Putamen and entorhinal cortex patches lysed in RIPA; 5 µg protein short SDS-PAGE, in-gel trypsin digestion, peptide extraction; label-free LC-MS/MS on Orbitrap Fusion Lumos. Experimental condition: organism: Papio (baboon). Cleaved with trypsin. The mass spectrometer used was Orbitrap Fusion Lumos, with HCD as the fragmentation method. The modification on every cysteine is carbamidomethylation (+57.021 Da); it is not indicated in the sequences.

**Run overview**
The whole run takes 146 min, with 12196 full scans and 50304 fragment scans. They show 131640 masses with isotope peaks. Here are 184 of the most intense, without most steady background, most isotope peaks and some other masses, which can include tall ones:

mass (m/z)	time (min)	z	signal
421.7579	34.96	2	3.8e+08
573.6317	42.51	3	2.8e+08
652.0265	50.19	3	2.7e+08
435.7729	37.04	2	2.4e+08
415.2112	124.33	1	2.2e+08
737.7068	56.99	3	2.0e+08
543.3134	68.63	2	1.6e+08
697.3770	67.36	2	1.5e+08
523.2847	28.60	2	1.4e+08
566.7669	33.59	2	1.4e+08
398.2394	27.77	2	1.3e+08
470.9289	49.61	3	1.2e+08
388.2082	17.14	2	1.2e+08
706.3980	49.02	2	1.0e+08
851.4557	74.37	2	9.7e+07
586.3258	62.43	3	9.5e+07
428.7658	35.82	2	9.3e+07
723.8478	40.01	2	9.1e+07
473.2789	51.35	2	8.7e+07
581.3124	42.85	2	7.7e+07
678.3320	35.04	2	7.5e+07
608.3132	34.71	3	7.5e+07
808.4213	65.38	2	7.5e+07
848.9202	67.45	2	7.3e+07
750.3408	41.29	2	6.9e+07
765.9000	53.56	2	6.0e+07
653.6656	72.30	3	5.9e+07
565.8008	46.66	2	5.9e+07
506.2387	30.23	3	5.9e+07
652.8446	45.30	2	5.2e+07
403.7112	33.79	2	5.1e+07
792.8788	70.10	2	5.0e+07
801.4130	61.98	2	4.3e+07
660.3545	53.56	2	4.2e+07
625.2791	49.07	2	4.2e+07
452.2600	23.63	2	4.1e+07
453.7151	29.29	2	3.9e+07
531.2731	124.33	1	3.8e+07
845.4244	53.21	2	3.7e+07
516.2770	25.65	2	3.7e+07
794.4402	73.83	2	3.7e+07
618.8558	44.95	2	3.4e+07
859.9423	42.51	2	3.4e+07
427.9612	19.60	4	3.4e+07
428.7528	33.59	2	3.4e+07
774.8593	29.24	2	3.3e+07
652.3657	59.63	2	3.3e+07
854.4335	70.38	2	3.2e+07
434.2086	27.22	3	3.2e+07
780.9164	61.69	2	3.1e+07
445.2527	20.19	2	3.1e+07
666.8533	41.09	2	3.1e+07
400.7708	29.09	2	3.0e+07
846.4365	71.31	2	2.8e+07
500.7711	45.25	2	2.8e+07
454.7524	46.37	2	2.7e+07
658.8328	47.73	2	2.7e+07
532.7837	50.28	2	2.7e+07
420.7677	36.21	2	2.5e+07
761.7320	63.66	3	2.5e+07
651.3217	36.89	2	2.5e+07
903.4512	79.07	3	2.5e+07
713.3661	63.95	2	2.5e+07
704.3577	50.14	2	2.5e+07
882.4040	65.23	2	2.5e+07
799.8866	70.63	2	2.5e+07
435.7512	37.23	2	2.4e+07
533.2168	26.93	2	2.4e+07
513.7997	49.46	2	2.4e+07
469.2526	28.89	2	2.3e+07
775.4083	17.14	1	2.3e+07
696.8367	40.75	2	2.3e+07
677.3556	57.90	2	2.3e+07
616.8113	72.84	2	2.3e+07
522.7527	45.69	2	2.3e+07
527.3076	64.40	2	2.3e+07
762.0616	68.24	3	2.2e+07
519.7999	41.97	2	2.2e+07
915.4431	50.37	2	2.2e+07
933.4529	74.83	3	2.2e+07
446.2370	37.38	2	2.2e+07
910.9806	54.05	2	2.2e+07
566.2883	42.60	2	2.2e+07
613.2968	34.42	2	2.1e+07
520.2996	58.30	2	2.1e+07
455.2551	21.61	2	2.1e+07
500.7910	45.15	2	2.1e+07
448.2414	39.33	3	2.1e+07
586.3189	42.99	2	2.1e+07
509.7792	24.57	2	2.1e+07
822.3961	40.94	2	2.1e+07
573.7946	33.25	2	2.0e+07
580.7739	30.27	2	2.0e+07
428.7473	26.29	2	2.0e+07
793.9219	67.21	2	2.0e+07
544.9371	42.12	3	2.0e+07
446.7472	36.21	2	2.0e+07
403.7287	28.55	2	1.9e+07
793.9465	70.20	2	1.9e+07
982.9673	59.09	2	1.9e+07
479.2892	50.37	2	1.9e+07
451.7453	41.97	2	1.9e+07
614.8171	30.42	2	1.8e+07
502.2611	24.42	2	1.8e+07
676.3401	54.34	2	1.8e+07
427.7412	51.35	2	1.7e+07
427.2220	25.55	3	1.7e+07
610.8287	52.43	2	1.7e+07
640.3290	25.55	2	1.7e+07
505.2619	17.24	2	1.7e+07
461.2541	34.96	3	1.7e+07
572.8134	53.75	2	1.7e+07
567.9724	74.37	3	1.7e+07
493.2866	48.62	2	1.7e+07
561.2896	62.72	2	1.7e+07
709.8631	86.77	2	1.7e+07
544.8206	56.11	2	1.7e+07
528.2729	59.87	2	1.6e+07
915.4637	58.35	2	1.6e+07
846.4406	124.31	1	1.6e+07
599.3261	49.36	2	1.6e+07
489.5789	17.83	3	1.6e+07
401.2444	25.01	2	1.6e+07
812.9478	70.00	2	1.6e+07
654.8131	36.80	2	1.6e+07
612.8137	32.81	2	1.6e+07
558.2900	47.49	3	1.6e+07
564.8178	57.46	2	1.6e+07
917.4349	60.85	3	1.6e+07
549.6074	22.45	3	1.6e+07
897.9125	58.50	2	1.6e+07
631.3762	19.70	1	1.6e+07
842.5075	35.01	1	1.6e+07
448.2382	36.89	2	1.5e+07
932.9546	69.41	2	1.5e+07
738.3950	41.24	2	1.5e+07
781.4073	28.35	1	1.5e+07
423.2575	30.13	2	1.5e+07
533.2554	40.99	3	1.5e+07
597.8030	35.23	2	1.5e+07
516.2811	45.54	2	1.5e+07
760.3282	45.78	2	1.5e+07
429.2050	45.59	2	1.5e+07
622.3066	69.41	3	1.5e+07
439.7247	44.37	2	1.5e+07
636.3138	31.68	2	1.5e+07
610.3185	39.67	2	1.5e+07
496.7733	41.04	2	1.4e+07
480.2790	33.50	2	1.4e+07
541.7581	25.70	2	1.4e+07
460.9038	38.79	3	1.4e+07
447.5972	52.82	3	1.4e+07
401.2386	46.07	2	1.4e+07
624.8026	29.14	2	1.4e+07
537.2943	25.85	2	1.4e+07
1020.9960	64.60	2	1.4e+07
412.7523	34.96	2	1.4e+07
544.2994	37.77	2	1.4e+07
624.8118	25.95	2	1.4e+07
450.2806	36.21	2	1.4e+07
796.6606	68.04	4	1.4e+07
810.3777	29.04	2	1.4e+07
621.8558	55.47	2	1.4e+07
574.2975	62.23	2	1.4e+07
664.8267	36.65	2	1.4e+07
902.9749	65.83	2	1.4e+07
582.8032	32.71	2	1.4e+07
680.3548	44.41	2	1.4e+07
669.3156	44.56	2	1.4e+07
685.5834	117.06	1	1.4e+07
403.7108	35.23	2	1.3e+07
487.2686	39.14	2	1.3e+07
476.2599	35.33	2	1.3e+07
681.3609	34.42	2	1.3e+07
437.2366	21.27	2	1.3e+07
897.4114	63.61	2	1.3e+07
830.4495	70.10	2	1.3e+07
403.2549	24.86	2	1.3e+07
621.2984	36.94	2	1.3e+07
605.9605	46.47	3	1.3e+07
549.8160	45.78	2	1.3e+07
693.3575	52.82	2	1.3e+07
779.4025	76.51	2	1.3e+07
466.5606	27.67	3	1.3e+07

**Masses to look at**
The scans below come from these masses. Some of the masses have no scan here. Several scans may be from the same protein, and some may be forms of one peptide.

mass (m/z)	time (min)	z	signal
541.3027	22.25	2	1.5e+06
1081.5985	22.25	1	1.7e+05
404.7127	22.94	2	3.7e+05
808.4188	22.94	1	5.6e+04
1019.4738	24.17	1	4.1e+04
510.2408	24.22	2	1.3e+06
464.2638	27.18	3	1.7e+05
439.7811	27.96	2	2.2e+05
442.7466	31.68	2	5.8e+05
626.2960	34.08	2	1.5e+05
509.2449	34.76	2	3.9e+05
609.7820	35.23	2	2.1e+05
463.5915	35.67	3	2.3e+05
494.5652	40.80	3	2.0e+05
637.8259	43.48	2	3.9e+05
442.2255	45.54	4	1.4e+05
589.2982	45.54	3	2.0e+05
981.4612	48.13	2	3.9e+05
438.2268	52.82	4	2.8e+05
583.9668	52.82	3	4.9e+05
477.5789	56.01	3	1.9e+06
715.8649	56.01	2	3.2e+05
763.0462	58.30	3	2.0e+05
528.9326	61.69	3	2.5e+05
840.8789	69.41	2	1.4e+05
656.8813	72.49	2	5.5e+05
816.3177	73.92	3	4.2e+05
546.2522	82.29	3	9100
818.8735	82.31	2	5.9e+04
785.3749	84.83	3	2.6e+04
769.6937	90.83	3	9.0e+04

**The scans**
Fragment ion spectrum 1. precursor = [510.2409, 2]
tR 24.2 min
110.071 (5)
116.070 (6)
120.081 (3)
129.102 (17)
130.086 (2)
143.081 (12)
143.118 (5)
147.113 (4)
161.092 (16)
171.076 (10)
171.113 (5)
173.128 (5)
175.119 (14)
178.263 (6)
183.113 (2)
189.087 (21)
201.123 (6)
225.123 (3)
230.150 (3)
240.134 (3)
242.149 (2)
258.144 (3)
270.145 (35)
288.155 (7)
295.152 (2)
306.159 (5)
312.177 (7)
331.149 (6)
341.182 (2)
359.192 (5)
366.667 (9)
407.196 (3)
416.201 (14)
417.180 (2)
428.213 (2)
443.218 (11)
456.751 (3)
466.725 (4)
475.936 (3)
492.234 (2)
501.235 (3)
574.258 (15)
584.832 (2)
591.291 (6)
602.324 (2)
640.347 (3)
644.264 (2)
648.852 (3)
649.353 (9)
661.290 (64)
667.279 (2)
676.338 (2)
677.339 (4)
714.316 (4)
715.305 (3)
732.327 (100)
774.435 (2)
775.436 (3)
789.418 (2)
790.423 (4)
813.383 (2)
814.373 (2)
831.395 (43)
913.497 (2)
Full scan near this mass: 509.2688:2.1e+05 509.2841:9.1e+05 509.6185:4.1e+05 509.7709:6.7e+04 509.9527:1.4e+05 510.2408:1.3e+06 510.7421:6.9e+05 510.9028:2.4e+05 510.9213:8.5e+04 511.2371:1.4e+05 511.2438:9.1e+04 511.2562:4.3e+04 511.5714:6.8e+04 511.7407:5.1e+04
Interpretation: STVASMMHR
P(correct): 0.99
Protein: calcium/calmodulin-dependent protein kinase (CAMK2B, A0A2I3MYF7, Papio anubis)
Peaks accounted for: 110.071 is imm(H), 143.118 is internal-VA-CO, 161.092 is a2, 171.076 is b2-H2O, 171.113 is internal-VA, 173.128 is internal-TV-CO, 175.119 is y1, 183.113 is internal-TV-H2O, 189.087 is b2, 201.123 is internal-TV, 240.134 is internal-VAS-H2O, 258.144 is internal-VAS, 270.145 is b3-H2O, 288.155 is b3, 295.152 is y2-NH3, 312.177 is y2, 331.149 is y5++, 341.182 is b4-H2O, 359.192 is b4, 366.667 is y6++, 407.196 is y7-H2O++, 416.201 is y7++, 428.213 is b5-H2O, 443.218 is y3, 466.725 is y8++, 501.235 is prec-H2O++, 574.258 is y4, 644.264 is y5-NH3, 661.290 is y5, 714.316 is y6-H2O, 715.305 is y6-NH3, 732.327 is y6, 813.383 is y7-H2O, 814.373 is y7-NH3, 831.395 is y7

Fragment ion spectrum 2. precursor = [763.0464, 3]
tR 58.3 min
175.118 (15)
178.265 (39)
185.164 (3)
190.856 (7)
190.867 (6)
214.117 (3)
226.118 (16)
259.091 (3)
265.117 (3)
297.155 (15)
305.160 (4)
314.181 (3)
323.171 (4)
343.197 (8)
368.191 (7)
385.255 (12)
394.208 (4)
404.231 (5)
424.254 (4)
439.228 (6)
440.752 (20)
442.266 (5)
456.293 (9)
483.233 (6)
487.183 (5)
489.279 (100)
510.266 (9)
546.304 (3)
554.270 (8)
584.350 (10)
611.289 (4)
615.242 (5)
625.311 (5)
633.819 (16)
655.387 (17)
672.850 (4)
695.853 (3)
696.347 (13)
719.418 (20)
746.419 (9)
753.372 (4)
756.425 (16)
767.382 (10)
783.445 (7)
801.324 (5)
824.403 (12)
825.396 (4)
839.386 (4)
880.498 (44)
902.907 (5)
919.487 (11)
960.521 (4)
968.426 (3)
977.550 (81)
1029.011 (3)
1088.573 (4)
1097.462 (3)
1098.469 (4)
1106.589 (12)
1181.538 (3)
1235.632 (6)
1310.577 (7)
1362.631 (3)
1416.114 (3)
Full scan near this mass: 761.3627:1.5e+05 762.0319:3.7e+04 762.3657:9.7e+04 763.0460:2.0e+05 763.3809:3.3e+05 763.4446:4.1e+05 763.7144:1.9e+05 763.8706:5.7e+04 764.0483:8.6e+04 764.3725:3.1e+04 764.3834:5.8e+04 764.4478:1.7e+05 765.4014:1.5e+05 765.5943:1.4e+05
Interpretation: AAAPQAWAGPMEEPPQAQAPLR
P(correct): 0.99
Protein: Drebrin (DBN1, A0A096N9V5, Papio anubis)
Peaks accounted for: 175.118 is y1, 214.117 is b3, 226.118 is internal-PQ, 259.091 is internal-EE, 297.155 is internal-APQ, 323.171 is internal-PPQ, 368.191 is internal-AAPQ, 385.255 is y3, 394.208 is internal-PPQA, 439.228 is b5, 440.752 is y8++, 456.293 is y4, 483.233 is internal-PQAW, 487.183 is internal-PMEE, 489.279 is y9++, 510.266 is b6, 554.270 is internal-PQAWA, 584.350 is y5, 611.289 is internal-PQAWAG, 655.387 is y6, 696.347 is b7, 767.382 is b8, 783.445 is y7, 824.403 is b9, 880.498 is y8, 960.521 is y9-NH3, 977.550 is y9, 1088.573 is y10-H2O, 1106.589 is y10, 1181.538 is b12, 1235.632 is y11, 1310.577 is b13

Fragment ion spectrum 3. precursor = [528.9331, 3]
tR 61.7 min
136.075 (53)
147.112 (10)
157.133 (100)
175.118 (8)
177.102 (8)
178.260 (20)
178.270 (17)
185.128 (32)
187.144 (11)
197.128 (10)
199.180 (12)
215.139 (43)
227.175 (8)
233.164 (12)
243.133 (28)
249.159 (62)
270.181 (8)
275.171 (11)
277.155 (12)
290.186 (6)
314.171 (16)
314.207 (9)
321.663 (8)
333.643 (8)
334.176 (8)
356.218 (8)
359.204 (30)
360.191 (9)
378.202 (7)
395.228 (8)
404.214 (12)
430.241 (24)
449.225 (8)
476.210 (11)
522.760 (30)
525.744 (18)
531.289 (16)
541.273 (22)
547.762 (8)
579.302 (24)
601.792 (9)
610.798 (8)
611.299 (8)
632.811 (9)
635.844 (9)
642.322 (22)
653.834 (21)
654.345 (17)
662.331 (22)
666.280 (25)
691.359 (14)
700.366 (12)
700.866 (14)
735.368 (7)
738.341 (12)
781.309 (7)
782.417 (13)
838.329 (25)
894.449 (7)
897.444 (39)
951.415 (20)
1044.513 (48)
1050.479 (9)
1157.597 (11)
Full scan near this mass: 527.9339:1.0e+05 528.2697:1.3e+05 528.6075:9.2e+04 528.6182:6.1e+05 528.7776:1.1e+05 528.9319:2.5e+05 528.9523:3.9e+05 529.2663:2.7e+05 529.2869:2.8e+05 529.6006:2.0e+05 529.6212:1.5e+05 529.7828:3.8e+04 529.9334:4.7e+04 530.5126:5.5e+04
Interpretation: LYTLVLTDPDAPSR with an aluminium ion in place of three protons (+23.958 Da) (unlocalised)
P(correct): 0.75
Protein: Phosphatidylethanolamine-binding protein 1 (PEBP1, A0A2I3LVY0, Papio anubis), if the peptide is right
Peaks accounted for: 136.075 is imm(Y), 175.118 is y1, 249.159 is a2, 277.155 is b2, 314.207 is internal-TLV, 321.663 is y6++, 359.204 is y3, 360.191 is b3-H2O, 378.202 is b3, 430.241 is y4, 642.322 is y6, 781.309 is y7

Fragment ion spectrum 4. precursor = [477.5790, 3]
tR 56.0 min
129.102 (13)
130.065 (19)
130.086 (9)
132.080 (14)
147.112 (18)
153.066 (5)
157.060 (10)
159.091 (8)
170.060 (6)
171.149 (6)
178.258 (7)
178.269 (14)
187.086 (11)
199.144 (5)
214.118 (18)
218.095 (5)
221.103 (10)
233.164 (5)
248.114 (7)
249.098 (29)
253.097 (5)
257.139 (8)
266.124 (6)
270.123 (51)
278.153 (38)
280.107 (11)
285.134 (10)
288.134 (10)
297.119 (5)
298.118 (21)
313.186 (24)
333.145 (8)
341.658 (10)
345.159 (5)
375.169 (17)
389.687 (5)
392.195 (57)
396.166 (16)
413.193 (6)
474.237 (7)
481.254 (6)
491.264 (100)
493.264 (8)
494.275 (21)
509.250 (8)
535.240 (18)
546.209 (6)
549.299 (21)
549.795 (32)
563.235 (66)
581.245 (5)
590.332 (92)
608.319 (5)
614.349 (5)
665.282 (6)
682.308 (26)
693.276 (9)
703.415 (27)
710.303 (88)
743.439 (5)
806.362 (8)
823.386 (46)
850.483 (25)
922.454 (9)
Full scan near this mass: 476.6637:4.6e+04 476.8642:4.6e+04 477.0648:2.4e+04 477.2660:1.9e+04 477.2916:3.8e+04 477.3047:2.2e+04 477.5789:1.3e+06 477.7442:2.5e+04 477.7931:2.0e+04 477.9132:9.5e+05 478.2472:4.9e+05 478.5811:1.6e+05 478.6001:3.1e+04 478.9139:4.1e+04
Interpretation: EWQHFLVVNMK
P(correct): 0.99
Protein: Phosphatidylethanolamine-binding protein 1 (PEBP1, A0A2I3LVY0, Papio anubis)
Peaks accounted for: 129.102 is y1-H2O, 130.086 is y1-NH3, 147.112 is y1, 159.091 is imm(W), 171.149 is internal-VV-CO, 199.144 is internal-VV, 214.118 is internal-VN, 257.139 is internal-HF-CO, 266.124 is internal-QH, 278.153 is y2, 285.134 is internal-HF, 288.134 is a2, 298.118 is b2-H2O, 313.186 is internal-VVN, 345.159 is internal-VNM, 375.169 is y3-NH3, 392.195 is y3, 413.193 is internal-QHF, 474.237 is y4-NH3, 491.264 is y4, 494.275 is y8++, 549.795 is y9-NH3++, 563.235 is b4-H2O, 581.245 is b4, 590.332 is y5, 703.415 is y6, 710.303 is b5-H2O, 823.386 is b6-H2O, 850.483 is y7, 922.454 is b7-H2O

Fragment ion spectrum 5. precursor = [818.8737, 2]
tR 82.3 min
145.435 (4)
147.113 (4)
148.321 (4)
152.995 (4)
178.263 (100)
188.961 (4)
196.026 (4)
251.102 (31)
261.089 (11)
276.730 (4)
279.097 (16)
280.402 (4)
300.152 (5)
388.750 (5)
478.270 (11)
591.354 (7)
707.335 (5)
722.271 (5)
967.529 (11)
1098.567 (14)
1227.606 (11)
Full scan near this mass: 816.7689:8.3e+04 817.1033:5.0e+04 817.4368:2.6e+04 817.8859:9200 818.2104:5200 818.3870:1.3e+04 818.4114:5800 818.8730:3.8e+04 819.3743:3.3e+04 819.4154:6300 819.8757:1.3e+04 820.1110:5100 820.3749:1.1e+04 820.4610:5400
Interpretation: DYMEMYNVIMTVK
P(correct): 0.99
Protein: Transporter (SLC6A17, A0A096N2L2, Papio anubis)
Peaks accounted for: 147.113 is y1, 251.102 is a2, 261.089 is b2-H2O, 279.097 is b2, 478.270 is y4, 591.354 is y5, 967.529 is y8, 1098.567 is y9, 1227.606 is y10

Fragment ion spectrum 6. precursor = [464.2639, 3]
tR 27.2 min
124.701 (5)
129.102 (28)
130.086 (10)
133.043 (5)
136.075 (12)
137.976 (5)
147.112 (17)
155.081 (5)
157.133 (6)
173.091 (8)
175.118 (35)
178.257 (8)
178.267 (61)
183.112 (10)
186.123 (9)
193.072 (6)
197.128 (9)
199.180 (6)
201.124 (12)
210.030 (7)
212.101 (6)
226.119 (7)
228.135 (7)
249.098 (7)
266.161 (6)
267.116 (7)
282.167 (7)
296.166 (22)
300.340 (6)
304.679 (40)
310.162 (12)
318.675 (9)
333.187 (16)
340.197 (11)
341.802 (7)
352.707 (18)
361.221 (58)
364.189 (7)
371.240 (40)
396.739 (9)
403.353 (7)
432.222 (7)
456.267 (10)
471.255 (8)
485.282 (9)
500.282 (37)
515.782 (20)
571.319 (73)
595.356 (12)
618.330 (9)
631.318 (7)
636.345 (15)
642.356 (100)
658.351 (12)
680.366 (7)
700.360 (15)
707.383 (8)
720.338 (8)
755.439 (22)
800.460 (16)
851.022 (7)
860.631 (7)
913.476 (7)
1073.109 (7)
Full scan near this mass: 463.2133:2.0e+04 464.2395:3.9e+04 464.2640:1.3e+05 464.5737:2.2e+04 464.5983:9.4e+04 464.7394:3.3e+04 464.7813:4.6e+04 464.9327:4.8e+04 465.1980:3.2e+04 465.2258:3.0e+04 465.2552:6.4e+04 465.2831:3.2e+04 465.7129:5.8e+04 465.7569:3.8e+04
Interpretation: HKEQLLAAEPVR
P(correct): 0.99
Protein: UBX domain-containing protein 6 (UBXN6, A0A0A0MWB0, Papio anubis)
Peaks accounted for: 175.118 is y1, 186.123 is y3++, 266.161 is b2, 310.162 is b5-NH3++, 318.675 is b5++, 371.240 is y3, 500.282 is y4, 571.319 is y5, 618.330 is b5-H2O, 636.345 is b5, 642.356 is y6, 755.439 is y7

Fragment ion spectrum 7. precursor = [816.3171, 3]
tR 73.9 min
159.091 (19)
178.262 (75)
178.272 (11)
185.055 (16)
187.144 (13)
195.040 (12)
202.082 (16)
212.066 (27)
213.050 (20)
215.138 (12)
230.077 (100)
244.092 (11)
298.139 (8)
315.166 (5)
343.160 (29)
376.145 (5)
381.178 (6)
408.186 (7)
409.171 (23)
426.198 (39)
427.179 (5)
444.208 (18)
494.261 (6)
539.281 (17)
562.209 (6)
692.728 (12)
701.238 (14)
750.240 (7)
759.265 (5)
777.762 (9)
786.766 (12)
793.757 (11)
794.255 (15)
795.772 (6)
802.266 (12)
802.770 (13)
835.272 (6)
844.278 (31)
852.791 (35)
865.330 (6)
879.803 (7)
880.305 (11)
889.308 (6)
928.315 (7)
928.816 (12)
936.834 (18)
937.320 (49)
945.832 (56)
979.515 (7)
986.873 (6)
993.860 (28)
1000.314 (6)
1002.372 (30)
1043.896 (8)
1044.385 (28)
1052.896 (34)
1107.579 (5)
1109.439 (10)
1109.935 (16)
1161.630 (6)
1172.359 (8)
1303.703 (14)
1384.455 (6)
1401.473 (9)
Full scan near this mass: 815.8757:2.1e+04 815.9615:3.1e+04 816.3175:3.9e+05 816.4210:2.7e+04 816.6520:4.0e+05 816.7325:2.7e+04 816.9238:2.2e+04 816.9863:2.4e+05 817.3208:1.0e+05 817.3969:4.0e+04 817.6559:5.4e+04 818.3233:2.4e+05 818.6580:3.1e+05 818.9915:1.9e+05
Interpretation: none found

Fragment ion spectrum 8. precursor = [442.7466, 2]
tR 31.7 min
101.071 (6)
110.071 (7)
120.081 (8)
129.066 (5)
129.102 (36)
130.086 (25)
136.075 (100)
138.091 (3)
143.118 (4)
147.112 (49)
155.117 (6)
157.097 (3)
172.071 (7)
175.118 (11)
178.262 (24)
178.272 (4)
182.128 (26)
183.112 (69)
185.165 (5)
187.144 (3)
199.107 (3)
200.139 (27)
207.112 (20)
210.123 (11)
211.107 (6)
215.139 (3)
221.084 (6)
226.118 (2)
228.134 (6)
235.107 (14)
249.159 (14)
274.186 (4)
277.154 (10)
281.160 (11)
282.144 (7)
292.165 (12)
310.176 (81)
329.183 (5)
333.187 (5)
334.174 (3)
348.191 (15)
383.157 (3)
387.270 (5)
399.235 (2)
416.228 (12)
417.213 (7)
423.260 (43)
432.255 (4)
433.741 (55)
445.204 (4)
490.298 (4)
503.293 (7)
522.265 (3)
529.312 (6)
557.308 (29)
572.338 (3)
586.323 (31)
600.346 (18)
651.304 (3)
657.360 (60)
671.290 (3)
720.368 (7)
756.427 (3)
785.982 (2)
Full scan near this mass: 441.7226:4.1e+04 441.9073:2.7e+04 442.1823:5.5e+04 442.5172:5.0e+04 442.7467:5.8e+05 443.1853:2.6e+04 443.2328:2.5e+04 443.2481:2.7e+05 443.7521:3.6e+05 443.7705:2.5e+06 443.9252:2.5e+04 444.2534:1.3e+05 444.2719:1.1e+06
Interpretation: QVAYIYK
P(correct): 0.99
Protein: Adenylyl cyclase-associated protein (A0A096N1K2, Papio anubis)
Peaks accounted for: 101.071 is a1, 129.102 is y1-H2O, 130.086 is y1-NH3, 136.075 is imm(Y), 147.112 is y1, 200.139 is a2, 207.112 is internal-AY-CO, 210.123 is b2-H2O, 211.107 is b2-NH3, 228.134 is b2, 235.107 is internal-AY, 249.159 is internal-YI-CO, 277.154 is internal-YI, 281.160 is b3-H2O, 282.144 is b3-NH3, 292.165 is y2-H2O, 310.176 is y2, 329.183 is y5++, 334.174 is internal-VAY, 348.191 is internal-AYI, 423.260 is y3, 433.741 is prec-H2O++, 445.204 is b4-NH3, 557.308 is b5-H2O, 586.323 is y4, 657.360 is y5, 720.368 is b6-H2O, 756.427 is y6

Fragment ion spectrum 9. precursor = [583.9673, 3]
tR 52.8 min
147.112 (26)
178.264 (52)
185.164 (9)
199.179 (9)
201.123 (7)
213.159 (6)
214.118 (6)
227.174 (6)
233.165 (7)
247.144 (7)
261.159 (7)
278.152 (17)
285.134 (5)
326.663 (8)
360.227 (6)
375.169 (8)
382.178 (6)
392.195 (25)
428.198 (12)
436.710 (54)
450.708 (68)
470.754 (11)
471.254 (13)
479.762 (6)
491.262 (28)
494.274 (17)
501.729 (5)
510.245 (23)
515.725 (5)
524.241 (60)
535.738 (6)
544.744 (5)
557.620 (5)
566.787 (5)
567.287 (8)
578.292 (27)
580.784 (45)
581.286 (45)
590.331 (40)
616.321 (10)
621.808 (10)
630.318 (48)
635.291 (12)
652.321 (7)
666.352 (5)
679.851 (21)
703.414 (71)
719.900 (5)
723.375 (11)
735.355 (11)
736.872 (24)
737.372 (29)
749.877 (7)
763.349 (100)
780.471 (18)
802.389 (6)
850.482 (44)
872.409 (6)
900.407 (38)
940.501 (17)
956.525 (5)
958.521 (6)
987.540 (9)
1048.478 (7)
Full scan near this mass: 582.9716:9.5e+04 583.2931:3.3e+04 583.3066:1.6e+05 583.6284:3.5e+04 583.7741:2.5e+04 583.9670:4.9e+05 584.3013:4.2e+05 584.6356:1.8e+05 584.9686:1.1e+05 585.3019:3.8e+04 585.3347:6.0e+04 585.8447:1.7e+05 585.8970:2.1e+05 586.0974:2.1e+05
Compared with scan 4, this peptide measures about 319.16 Da heavier. The peaks in common include scan 4's y1, y2, y3, y4, y5, y6, y7 and y8++. Shifted by that mass: that scan's b4 to 900.407 (b6 here).
Interpretation: YREWQHFLVVNMK
P(correct): 0.99
Protein: Phosphatidylethanolamine-binding protein 1 (PEBP1, A0A2I3LVY0, Papio anubis)
Peaks accounted for: 147.112 is y1, 185.164 is internal-LV-CO, 213.159 is internal-LV, 214.118 is internal-VN, 233.165 is internal-FL-CO, 261.159 is internal-FL, 278.152 is y2, 285.134 is internal-HF, 360.227 is internal-FLV, 375.169 is y3-NH3, 382.178 is b5++, 392.195 is y3, 450.708 is b6++, 491.262 is y4, 494.274 is y8++, 515.725 is b7-NH3++, 524.241 is b7++, 578.292 is prec-NH3+++, 580.784 is b8++, 581.286 is b8++ M+1, 590.331 is y5, 621.808 is b9-NH3++, 630.318 is b9++, 635.291 is b4, 679.851 is b10++, 703.414 is y6, 735.355 is a5, 736.872 is b11++, 737.372 is b11++ M+1, 763.349 is b5, 802.389 is b12++, 850.482 is y7, 872.409 is a6, 900.407 is b6, 987.540 is y8

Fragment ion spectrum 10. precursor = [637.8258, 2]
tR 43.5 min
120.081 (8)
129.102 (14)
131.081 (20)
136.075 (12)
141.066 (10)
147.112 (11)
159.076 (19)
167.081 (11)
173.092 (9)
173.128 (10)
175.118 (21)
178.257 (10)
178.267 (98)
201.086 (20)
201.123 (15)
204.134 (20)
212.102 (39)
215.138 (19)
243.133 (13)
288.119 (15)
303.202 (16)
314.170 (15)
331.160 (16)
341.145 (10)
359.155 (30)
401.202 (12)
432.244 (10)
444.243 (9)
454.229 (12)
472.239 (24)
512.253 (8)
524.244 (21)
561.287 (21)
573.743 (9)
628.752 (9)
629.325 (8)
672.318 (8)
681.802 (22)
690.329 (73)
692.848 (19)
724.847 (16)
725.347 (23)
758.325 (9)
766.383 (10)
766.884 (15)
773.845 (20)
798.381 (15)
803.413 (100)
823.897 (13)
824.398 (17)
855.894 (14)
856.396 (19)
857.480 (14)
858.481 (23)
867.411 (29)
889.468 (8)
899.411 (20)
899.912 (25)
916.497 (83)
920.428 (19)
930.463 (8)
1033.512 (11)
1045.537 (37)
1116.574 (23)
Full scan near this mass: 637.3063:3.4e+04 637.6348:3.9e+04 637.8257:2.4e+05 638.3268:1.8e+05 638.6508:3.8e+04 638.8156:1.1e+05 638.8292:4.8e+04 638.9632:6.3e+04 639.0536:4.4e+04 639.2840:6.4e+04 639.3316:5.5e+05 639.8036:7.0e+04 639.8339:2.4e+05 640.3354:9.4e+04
Interpretation: ASAELIEEEVGK
P(correct): 0.99
Protein: Histidine--tRNA ligase, cytoplasmic (HARS1, A0A096ND58, Papio anubis)
Peaks accounted for: 129.102 is y1-H2O, 131.081 is a2, 141.066 is b2-H2O, 147.112 is y1, 159.076 is b2, 173.092 is internal-AE-CO, 201.086 is internal-AE, 204.134 is y2, 212.102 is b3-H2O, 215.138 is internal-EL-CO, 243.133 is internal-EL, 288.119 is internal-SAE, 303.202 is y3, 314.170 is internal-AEL, 331.160 is a4, 341.145 is b4-H2O, 359.155 is b4, 401.202 is internal-SAEL, 432.244 is y4, 444.243 is a5, 454.229 is b5-H2O, 472.239 is b5, 561.287 is y5, 672.318 is y6-H2O, 690.329 is y6, 803.413 is y7, 916.497 is y8, 1045.537 is y9, 1116.574 is y10

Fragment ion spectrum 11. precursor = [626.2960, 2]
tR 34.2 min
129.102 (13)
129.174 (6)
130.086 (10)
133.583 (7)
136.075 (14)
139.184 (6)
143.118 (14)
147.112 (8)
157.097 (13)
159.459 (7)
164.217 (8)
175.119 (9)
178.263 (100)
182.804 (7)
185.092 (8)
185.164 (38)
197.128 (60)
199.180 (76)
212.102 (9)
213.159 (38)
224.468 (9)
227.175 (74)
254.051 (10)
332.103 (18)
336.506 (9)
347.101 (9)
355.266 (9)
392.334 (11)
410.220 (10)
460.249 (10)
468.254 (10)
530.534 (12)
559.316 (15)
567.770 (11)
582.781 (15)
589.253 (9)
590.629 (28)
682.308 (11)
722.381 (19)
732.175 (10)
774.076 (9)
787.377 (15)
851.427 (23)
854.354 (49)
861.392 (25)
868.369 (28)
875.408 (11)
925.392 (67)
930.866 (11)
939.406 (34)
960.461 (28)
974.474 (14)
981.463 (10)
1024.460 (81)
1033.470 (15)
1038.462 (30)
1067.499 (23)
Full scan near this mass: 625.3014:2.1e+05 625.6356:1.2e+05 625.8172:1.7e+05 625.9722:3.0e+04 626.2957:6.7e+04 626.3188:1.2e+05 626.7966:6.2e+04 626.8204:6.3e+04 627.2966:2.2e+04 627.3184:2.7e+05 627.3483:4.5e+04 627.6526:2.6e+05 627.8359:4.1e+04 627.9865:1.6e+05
Interpretation: SPSEEYVEVGR
P(correct): 0.90
Protein: Protein kinase cAMP-dependent type I regulatory subunit beta (PRKAR1B, A0A096P4F0, Papio anubis)
Peaks accounted for: 136.075 is imm(Y), 157.097 is a2, 175.119 is y1, 185.092 is b2, 460.249 is y4, 559.316 is y5, 582.781 is y10++, 722.381 is y6, 851.427 is y7, 1067.499 is y9
Probable co-eluting peptide: ILVAGDSM[Oxidation]DSVK [z=2] - 147.112 is y1, 227.175 is b2, 682.308 is y6, 854.354 is y8, 925.392 is y9, 1024.460 is y10

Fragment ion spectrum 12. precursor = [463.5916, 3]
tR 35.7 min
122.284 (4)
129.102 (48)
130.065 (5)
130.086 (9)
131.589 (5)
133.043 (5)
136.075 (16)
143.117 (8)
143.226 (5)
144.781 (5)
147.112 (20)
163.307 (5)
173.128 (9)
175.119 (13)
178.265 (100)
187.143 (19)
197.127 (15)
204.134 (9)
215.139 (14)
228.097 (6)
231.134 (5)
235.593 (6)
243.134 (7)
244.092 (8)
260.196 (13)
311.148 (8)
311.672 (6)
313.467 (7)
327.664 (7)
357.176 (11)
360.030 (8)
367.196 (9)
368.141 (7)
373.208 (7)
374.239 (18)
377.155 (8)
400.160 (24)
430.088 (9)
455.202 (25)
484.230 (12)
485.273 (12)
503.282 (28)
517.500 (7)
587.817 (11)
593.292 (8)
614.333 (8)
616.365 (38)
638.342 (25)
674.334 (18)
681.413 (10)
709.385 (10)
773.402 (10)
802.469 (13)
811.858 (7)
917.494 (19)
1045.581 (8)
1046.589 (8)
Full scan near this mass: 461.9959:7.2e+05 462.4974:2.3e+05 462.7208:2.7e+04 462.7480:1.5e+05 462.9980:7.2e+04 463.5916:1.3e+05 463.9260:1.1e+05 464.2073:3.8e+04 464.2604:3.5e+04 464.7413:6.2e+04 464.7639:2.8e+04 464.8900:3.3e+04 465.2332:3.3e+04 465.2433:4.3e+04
Interpretation: LTEKDSVIENLK
P(correct): 0.99
Protein: General vesicular transport factor p115 (USO1, A0A2I3LTI2, Papio anubis)
Peaks accounted for: 129.102 is y1-H2O, 130.086 is y1-NH3, 147.112 is y1, 187.143 is a2, 197.127 is b2-H2O, 215.139 is b2, 260.196 is y2, 357.176 is internal-IEN, 374.239 is y3, 485.273 is y4-H2O, 503.282 is y4, 587.817 is y10++, 616.365 is y5, 638.342 is y11++, 674.334 is b6, 773.402 is b7, 802.469 is y7, 917.494 is y8, 1045.581 is y9, 1046.589 is y9 M+1

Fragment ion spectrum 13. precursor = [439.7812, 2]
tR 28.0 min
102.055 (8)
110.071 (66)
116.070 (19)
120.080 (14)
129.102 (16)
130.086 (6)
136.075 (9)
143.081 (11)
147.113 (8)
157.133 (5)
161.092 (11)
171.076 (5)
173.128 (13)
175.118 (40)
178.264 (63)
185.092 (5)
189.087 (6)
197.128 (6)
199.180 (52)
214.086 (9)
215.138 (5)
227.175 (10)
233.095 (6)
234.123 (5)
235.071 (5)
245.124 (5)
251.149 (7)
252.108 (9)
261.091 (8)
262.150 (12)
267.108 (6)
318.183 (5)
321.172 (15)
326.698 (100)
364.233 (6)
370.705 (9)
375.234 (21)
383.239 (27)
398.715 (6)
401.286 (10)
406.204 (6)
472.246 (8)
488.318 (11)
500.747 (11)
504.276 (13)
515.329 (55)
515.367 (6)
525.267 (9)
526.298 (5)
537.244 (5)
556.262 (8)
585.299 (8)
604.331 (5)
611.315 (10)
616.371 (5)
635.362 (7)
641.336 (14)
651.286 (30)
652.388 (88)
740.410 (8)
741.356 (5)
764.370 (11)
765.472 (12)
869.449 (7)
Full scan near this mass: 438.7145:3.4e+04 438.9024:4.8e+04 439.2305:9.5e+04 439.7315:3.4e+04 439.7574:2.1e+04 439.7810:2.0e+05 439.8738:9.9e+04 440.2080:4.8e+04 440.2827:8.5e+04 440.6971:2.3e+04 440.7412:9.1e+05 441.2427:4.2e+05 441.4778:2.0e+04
Interpretation: IIHNLIR
P(correct): 0.90
Protein: LanC-like protein 2 (LANCL2, A0A096NW13, Papio anubis)
Peaks accounted for: 110.071 is imm(H), 175.118 is y1, 199.180 is a2, 227.175 is b2, 251.149 is internal-IH, 252.108 is internal-HN, 318.183 is y5-NH3++, 326.698 is y5++, 364.233 is b3, 383.239 is y6++, 401.286 is y3, 515.329 is y4, 635.362 is y5-NH3, 652.388 is y5, 765.472 is y6

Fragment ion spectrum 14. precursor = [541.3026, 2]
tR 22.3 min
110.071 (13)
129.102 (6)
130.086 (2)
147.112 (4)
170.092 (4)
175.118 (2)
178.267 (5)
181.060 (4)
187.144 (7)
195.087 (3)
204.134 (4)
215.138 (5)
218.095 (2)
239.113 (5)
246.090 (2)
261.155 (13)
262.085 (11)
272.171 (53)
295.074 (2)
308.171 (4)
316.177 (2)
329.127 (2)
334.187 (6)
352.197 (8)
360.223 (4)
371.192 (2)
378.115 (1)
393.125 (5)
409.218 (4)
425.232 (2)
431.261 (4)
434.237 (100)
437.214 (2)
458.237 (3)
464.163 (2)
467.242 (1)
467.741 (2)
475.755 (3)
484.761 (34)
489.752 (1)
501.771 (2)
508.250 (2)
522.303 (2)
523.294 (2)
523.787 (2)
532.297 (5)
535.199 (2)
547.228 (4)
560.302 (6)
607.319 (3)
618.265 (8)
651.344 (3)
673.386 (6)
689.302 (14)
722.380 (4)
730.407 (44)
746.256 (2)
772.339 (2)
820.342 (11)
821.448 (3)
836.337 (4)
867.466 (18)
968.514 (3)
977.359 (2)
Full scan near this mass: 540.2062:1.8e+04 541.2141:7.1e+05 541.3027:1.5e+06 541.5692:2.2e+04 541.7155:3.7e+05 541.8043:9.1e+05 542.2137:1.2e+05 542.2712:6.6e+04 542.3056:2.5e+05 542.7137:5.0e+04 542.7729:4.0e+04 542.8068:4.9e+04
Interpretation: ITHGIEAVGGK
P(correct): 0.99
Protein: Cytochrome b-c1 complex subunit 2, mitochondrial (UQCRC2, A0A096NHA5, Papio anubis)
Peaks accounted for: 110.071 is imm(H), 129.102 is y1-H2O, 130.086 is y1-NH3, 147.112 is y1, 187.144 is a2, 195.087 is internal-HG, 204.134 is y2, 215.138 is b2, 239.113 is internal-TH, 261.155 is y3, 308.171 is internal-HGI, 334.187 is b3-H2O, 352.197 is b3, 360.223 is y4, 371.192 is internal-GIEA, 409.218 is b4, 425.232 is y9-H2O++, 431.261 is y5, 434.237 is y9++, 437.214 is internal-HGIE, 475.755 is y10-H2O++, 484.761 is y10++, 522.303 is b5, 532.297 is prec-H2O++, 560.302 is y6, 651.344 is b6, 673.386 is y7, 722.380 is b7, 730.407 is y8, 821.448 is b8, 867.466 is y9, 968.514 is y10
Probable co-eluting peptide: NM[Oxidation]MAACDPR [z=2] - 175.118 is y1, 262.085 is b2, 272.171 is y2, 393.125 is b3, 464.163 is b4, 535.199 is b5, 547.228 is y4, 618.265 is y5, 689.302 is y6, 820.342 is y7

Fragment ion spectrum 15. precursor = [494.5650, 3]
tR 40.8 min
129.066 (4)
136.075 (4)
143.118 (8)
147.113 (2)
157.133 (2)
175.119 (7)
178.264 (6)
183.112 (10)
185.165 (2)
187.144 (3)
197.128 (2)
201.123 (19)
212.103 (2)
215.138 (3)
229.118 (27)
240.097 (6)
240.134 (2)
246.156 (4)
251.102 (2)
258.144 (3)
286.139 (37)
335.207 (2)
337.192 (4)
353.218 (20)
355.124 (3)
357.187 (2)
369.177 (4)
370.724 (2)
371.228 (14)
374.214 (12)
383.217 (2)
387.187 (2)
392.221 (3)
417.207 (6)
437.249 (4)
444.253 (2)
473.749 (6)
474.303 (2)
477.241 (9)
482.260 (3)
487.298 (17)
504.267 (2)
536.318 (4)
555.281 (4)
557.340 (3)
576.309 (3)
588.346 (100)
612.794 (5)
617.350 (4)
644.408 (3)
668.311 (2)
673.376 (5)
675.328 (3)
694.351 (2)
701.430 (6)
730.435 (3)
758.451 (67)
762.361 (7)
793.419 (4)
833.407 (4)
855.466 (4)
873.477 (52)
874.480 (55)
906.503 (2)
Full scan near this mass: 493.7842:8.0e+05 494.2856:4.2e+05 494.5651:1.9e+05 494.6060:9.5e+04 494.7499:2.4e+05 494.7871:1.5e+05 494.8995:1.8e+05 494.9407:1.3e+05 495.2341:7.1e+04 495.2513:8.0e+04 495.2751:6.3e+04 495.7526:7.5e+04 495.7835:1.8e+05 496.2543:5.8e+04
Interpretation: EQDYLCHVYVR
P(correct): 0.90
Protein: Synaptobrevin homolog YKT6 (A0A8I5R6G2, Papio anubis)
Peaks accounted for: 136.075 is imm(Y), 175.119 is y1, 240.097 is b2-H2O, 337.192 is y5++, 355.124 is b3-H2O, 417.207 is y6++, 437.249 is y3, 473.749 is y7++, 536.318 is y4, 555.281 is y8++, 612.794 is y9++, 668.311 is y10-NH3++, 673.376 is y5, 833.407 is y6
Probable co-eluting peptide: IDGITIQAR [z=2] - 229.118 is b2, 246.156 is y2, 286.139 is b3, 374.214 is y3, 487.298 is y4, 588.346 is y5, 701.430 is y6, 758.451 is y7, 873.477 is y8

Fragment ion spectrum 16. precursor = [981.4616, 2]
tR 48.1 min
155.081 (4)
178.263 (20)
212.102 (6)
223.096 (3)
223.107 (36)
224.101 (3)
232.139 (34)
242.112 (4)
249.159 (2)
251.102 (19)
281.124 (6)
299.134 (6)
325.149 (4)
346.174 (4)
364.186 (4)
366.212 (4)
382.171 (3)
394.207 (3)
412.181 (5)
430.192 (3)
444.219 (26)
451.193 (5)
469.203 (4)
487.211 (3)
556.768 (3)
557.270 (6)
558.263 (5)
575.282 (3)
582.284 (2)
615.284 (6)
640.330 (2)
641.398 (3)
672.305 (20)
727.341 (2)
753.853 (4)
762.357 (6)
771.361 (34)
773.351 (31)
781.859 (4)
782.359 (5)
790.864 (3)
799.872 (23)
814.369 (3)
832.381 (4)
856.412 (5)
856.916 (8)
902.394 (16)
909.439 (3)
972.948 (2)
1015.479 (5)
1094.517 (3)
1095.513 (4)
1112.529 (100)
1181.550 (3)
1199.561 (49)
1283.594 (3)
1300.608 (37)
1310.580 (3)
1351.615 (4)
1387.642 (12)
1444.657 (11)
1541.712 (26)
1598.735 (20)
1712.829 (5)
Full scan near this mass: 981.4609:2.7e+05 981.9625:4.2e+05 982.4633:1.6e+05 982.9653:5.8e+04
Interpretation: SYLGPGSTSPLETGGNPN[Deamidated]GR
P(correct): 0.98
Protein: Transporter (SLC6A17, A0A096N2L2, Papio anubis)
Peaks accounted for: 155.081 is internal-GP, 212.102 is internal-NP, 223.107 is a2, 224.101 is internal-PGS-H2O, 232.139 is y2, 242.112 is internal-PGS, 251.102 is b2, 299.134 is internal-GPGS, 346.174 is b3-H2O, 364.186 is b3, 430.192 is internal-PGSTS, 444.219 is y4, 556.768 is y11++, 557.270 is b6-H2O, 558.263 is y5, 575.282 is b6, 615.284 is y6, 672.305 is y7, 762.357 is y16-H2O++, 771.361 is y16++, 773.351 is y8, 790.864 is y17-H2O++, 799.872 is y17++, 832.381 is b9-H2O, 856.412 is y18++, 856.916 is y18++ M+1, 902.394 is y9, 972.948 is prec-NH3++, 1015.479 is y10, 1094.517 is y11-H2O, 1095.513 is y11-NH3, 1112.529 is y11, 1181.550 is y12-H2O, 1199.561 is y12, 1283.594 is y13-NH3, 1300.608 is y13, 1387.642 is y14, 1444.657 is y15, 1541.712 is y16, 1598.735 is y17

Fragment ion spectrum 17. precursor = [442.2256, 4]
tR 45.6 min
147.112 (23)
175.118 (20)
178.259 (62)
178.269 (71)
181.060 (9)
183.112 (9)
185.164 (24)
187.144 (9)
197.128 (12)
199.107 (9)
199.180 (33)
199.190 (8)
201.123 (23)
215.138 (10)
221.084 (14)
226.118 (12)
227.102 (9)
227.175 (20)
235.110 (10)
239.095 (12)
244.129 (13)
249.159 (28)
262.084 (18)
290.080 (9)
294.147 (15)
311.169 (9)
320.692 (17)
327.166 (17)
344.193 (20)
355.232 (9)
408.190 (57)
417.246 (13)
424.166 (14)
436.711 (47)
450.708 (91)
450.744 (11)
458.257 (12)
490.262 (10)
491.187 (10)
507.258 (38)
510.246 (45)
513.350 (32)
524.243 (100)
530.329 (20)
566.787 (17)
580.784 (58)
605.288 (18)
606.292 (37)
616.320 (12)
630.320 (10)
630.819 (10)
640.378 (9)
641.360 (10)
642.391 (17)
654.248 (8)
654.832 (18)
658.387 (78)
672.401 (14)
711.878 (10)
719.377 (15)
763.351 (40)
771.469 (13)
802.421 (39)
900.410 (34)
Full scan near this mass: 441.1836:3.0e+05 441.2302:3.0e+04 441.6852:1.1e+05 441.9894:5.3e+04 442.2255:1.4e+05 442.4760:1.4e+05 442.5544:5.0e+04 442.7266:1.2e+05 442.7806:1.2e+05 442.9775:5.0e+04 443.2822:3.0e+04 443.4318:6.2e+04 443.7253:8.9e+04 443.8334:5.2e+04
Against scan 9, the neutral mass is about 15.99 Da heavier. The peaks in common include scan 9's b5, b6, b6++, b7++, b8++, b9++ and y1. Moved by the same mass: scan 9's y2 to 294.147, y3 to 408.190, y4 to 507.258.
Interpretation: YREWQHFLVVNM[Oxidation]K
P(correct): 0.99
Protein: Phosphatidylethanolamine-binding protein 1 (PEBP1, A0A2I3LVY0, Papio anubis)
Peaks accounted for: 147.112 is y1, 294.147 is y2, 344.193 is y3-CH4SO, 408.190 is y3, 450.708 is b6++, 507.258 is y4, 524.243 is b7++, 580.784 is b8++, 630.320 is b9++, 630.819 is b9++ M+1, 763.351 is b5, 900.410 is b6

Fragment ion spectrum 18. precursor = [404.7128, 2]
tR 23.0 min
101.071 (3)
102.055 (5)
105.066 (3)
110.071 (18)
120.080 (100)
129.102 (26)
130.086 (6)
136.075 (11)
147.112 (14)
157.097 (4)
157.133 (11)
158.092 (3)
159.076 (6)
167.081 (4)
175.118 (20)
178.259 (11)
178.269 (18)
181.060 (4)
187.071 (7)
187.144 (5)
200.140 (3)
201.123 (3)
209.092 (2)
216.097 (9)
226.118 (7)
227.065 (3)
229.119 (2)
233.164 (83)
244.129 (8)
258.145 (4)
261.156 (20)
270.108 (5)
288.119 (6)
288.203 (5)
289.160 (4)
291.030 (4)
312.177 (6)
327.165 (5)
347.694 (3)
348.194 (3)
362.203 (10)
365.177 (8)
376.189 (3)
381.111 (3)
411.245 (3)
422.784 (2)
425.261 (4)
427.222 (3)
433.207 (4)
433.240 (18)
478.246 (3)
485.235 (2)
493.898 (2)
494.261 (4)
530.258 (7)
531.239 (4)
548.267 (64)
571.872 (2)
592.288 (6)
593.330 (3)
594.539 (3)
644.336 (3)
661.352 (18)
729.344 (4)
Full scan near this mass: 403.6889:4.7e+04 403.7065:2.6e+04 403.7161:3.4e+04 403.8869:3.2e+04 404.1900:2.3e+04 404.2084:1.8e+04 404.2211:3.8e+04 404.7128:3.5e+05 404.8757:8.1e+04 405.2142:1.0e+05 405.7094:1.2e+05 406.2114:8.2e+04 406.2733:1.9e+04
Interpretation: FIDATNK
P(correct): 0.90
Runners-up: FLDASGAK (prob. 0.05)
Protein: Ankyrin repeat and sterile alpha motif domain containing 1B (ANKS1B, A0A096MTX1, Papio anubis)
Peaks accounted for, taking the likeliest candidate: 120.080 is imm(F), 129.102 is y1-H2O, 130.086 is y1-NH3, 147.112 is y1, 159.076 is internal-DA-CO, 187.071 is internal-DA, 201.123 is internal-ID-CO, 216.097 is internal-TN, 229.119 is internal-ID, 233.164 is a2, 244.129 is y2-NH3, 261.156 is b2, 270.108 is internal-DAT-H2O, 288.119 is internal-DAT, 348.194 is a3, 362.203 is y3, 376.189 is b3, 433.240 is y4, 530.258 is b5-H2O, 531.239 is y5-NH3, 548.267 is b5, 661.352 is y6

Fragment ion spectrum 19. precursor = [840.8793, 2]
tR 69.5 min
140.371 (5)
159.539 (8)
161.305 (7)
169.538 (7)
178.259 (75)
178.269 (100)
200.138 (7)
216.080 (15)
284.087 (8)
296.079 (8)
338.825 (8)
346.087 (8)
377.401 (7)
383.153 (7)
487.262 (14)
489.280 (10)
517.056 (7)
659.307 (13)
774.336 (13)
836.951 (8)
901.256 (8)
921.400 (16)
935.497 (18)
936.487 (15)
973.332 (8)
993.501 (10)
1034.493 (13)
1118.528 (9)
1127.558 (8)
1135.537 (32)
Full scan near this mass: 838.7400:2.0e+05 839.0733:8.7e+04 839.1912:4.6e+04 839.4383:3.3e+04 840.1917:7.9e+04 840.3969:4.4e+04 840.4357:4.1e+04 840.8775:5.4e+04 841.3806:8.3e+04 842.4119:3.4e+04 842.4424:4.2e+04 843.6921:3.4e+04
Interpretation: EGDMLTLFDGDGPSAR
P(correct): 0.90
Protein: Seizure 6-like protein 2 (SEZ6L2, A0A096NMJ8, Papio anubis)
Peaks accounted for: 284.087 is b3-H2O, 487.262 is y5, 659.307 is y7, 774.336 is y8, 921.400 is y9, 1034.493 is y10, 1135.537 is y11

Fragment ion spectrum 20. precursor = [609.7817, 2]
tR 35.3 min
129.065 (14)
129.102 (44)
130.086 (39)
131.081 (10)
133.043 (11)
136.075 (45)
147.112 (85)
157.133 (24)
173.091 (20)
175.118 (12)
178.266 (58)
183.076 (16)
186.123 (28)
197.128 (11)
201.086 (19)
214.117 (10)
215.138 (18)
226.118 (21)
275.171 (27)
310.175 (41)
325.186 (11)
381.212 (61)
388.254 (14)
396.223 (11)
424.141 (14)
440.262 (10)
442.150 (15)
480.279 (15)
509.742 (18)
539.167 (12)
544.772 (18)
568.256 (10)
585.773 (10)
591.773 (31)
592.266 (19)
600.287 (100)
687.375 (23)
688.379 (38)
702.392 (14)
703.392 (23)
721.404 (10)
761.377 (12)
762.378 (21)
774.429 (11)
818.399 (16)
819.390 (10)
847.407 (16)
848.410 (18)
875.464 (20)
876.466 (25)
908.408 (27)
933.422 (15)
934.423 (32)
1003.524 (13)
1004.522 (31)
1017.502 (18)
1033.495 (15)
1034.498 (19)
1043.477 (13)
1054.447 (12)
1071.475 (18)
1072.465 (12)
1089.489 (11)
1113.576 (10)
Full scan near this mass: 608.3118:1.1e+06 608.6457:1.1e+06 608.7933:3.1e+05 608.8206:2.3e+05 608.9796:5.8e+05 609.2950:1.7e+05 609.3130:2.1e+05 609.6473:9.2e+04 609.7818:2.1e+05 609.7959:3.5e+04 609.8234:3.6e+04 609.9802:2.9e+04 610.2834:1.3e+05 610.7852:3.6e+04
Interpretation: EAAENSLVAYK plus an aluminium ion in place of three protons (+23.958 Da), site not determined
P(correct): 0.90
Protein: 14-3-3 protein epsilon (YWHAE, A0A096P296, Papio anubis)
Peaks accounted for: 129.102 is y1-H2O, 130.086 is y1-NH3, 136.075 is imm(Y), 147.112 is y1, 173.091 is a2, 183.076 is b2-H2O, 201.086 is b2, 310.175 is y2, 381.212 is y3, 480.279 is y4, 509.742 is y9++, 539.167 is b5, 1054.447 is b10-H2O

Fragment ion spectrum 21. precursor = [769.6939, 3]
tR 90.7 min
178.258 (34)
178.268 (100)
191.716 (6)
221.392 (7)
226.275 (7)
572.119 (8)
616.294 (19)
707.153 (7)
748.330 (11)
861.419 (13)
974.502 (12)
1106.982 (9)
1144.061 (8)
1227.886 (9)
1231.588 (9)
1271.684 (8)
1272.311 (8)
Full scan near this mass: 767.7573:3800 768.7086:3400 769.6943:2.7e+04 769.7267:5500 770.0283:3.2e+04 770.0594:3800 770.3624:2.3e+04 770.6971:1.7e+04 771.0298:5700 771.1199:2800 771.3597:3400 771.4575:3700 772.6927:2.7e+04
Interpretation: EDQFSALGLDPCLLEDELDK
P(correct): 0.60
Protein: Transporter (SLC6A17, A0A096N2L2, Papio anubis), if the peptide is right
Peaks accounted for: 616.294 is y10++, 748.330 is y6, 861.419 is y7, 974.502 is y8, 1231.588 is y10

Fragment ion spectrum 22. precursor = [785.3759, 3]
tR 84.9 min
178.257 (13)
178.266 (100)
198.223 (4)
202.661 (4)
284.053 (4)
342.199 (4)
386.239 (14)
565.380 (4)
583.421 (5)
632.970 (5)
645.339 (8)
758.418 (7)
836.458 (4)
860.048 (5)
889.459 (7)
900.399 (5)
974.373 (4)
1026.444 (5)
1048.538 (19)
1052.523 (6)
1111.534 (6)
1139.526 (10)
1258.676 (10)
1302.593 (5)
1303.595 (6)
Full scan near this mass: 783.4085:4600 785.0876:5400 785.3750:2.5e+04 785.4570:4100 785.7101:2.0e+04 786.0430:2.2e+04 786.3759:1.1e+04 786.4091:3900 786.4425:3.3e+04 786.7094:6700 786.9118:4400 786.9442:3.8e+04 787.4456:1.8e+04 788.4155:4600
Interpretation: [Gln->pyro-Glu]-QYVGAAHGMAGIYYMLMQPAAK
P(correct): 0.90
Protein: LanC-like protein 2 (LANCL2, A0A096NW13, Papio anubis)
Peaks accounted for: 386.239 is y4, 645.339 is y6, 758.418 is y7, 889.459 is y8, 1026.444 is b11, 1052.523 is y9, 1111.534 is a12, 1139.526 is b12, 1302.593 is b13, 1303.595 is b13 M+1

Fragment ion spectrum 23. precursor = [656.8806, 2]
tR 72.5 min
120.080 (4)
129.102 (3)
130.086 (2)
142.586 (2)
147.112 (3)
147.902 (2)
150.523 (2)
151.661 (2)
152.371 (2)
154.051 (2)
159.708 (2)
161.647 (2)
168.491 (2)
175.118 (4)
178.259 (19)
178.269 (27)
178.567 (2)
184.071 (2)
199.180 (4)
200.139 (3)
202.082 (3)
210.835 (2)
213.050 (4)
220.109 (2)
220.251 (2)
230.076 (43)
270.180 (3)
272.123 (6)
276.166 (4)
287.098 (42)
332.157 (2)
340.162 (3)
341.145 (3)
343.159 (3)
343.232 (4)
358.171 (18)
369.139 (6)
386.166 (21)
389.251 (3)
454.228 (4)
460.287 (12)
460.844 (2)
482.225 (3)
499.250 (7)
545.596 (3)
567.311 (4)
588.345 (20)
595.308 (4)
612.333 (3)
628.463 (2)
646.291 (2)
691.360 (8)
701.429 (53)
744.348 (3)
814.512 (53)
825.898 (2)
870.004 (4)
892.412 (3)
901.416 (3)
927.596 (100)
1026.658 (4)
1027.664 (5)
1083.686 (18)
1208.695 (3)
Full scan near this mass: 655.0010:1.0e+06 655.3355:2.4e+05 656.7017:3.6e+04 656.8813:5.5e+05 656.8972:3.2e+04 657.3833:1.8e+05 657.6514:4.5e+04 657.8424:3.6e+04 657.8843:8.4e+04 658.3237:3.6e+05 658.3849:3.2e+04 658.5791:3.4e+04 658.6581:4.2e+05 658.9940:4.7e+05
Interpretation: NDGVLLLQALTR
P(correct): 0.99
Protein: General vesicular transport factor p115 (USO1, A0A2I3LTI2, Papio anubis)
Peaks accounted for: 175.118 is y1, 202.082 is a2, 213.050 is b2-NH3, 230.076 is b2, 270.180 is internal-GVL, 272.123 is internal-DGV, 276.166 is y2, 287.098 is b3, 358.171 is a4, 369.139 is b4-NH3, 386.166 is b4, 389.251 is y3, 460.287 is y4, 482.225 is b5-NH3, 499.250 is b5, 588.345 is y5, 595.308 is b6-NH3, 612.333 is b6, 701.429 is y6, 814.512 is y7, 927.596 is y8, 1026.658 is y9, 1083.686 is y10

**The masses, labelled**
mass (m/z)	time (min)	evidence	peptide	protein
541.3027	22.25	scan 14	ITHGIEAVGGK	UQCRC2
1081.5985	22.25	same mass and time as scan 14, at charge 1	ITHGIEAVGGK	UQCRC2
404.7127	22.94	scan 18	FIDATNK	ANKS1B
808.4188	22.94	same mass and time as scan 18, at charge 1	FIDATNK	ANKS1B
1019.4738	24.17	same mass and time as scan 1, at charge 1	STVASMMHR	CAMK2B
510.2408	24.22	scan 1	STVASMMHR	CAMK2B
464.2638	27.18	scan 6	HKEQLLAAEPVR	UBXN6
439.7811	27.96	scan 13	IIHNLIR	LANCL2
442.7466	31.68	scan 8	QVAYIYK	Adenylyl cyclase-associated protein (A0A096N1K2)
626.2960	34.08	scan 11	SPSEEYVEVGR	PRKAR1B
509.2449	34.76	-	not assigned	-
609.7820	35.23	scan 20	EAAENSLVAYK with an aluminium ion in place of three protons (+23.958 Da) (unlocalised)	YWHAE
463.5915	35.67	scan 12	LTEKDSVIENLK	USO1
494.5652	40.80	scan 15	EQDYLCHVYVR	Synaptobrevin homolog YKT6 (A0A8I5R6G2)
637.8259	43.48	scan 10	ASAELIEEEVGK	HARS1
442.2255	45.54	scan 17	YREWQHFLVVNM[Oxidation]K	PEBP1
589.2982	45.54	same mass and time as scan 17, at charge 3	YREWQHFLVVNM[Oxidation]K	PEBP1
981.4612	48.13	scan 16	SYLGPGSTSPLETGGNPN[Deamidated]GR	SLC6A17
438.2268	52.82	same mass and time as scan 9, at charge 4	YREWQHFLVVNMK	PEBP1
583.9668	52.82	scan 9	YREWQHFLVVNMK	PEBP1
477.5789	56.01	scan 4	EWQHFLVVNMK	PEBP1
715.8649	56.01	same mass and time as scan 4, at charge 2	EWQHFLVVNMK	PEBP1
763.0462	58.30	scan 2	AAAPQAWAGPMEEPPQAQAPLR	DBN1
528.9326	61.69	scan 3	LYTLVLTDPDAPSR with an aluminium ion in place of three protons (+23.958 Da) (unlocalised) (uncertain)	PEBP1, if the peptide is right
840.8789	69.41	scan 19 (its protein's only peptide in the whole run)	EGDMLTLFDGDGPSAR	SEZ6L2 (rests on one peptide)
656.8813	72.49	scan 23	NDGVLLLQALTR	USO1
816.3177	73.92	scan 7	not assigned	-
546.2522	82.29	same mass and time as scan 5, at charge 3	DYMEMYNVIMTVK	SLC6A17
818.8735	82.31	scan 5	DYMEMYNVIMTVK	SLC6A17
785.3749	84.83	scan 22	[Gln->pyro-Glu]-QYVGAAHGMAGIYYMLMQPAAK	LANCL2
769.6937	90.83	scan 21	EDQFSALGLDPCLLEDELDK (uncertain)	SLC6A17, if the peptide is right

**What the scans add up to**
- Scans 4, 9 and 17: 2 peptides of Phosphatidylethanolamine-binding protein 1 (PEBP1, A0A2I3LVY0, Papio anubis). These scans cover residues 81-93 of its 187 residues. Scan 3 may belong here too.
- Scans 5 and 16: 2 peptides of Transporter (SLC6A17, A0A096N2L2, Papio anubis). These scans cover residues 401-413 and 693-712 of its 727 residues. Scan 21 may belong here too.
- Scans 12 and 23: 2 peptides of General vesicular transport factor p115 (USO1, A0A2I3LTI2, Papio anubis). These scans cover residues 188-199 and 764-775 of its 973 residues.
- Scans 13 and 22: 2 peptides of LanC-like protein 2 (LANCL2, A0A096NW13, Papio anubis). These scans cover residues 69-75 and 258-279 of its 450 residues.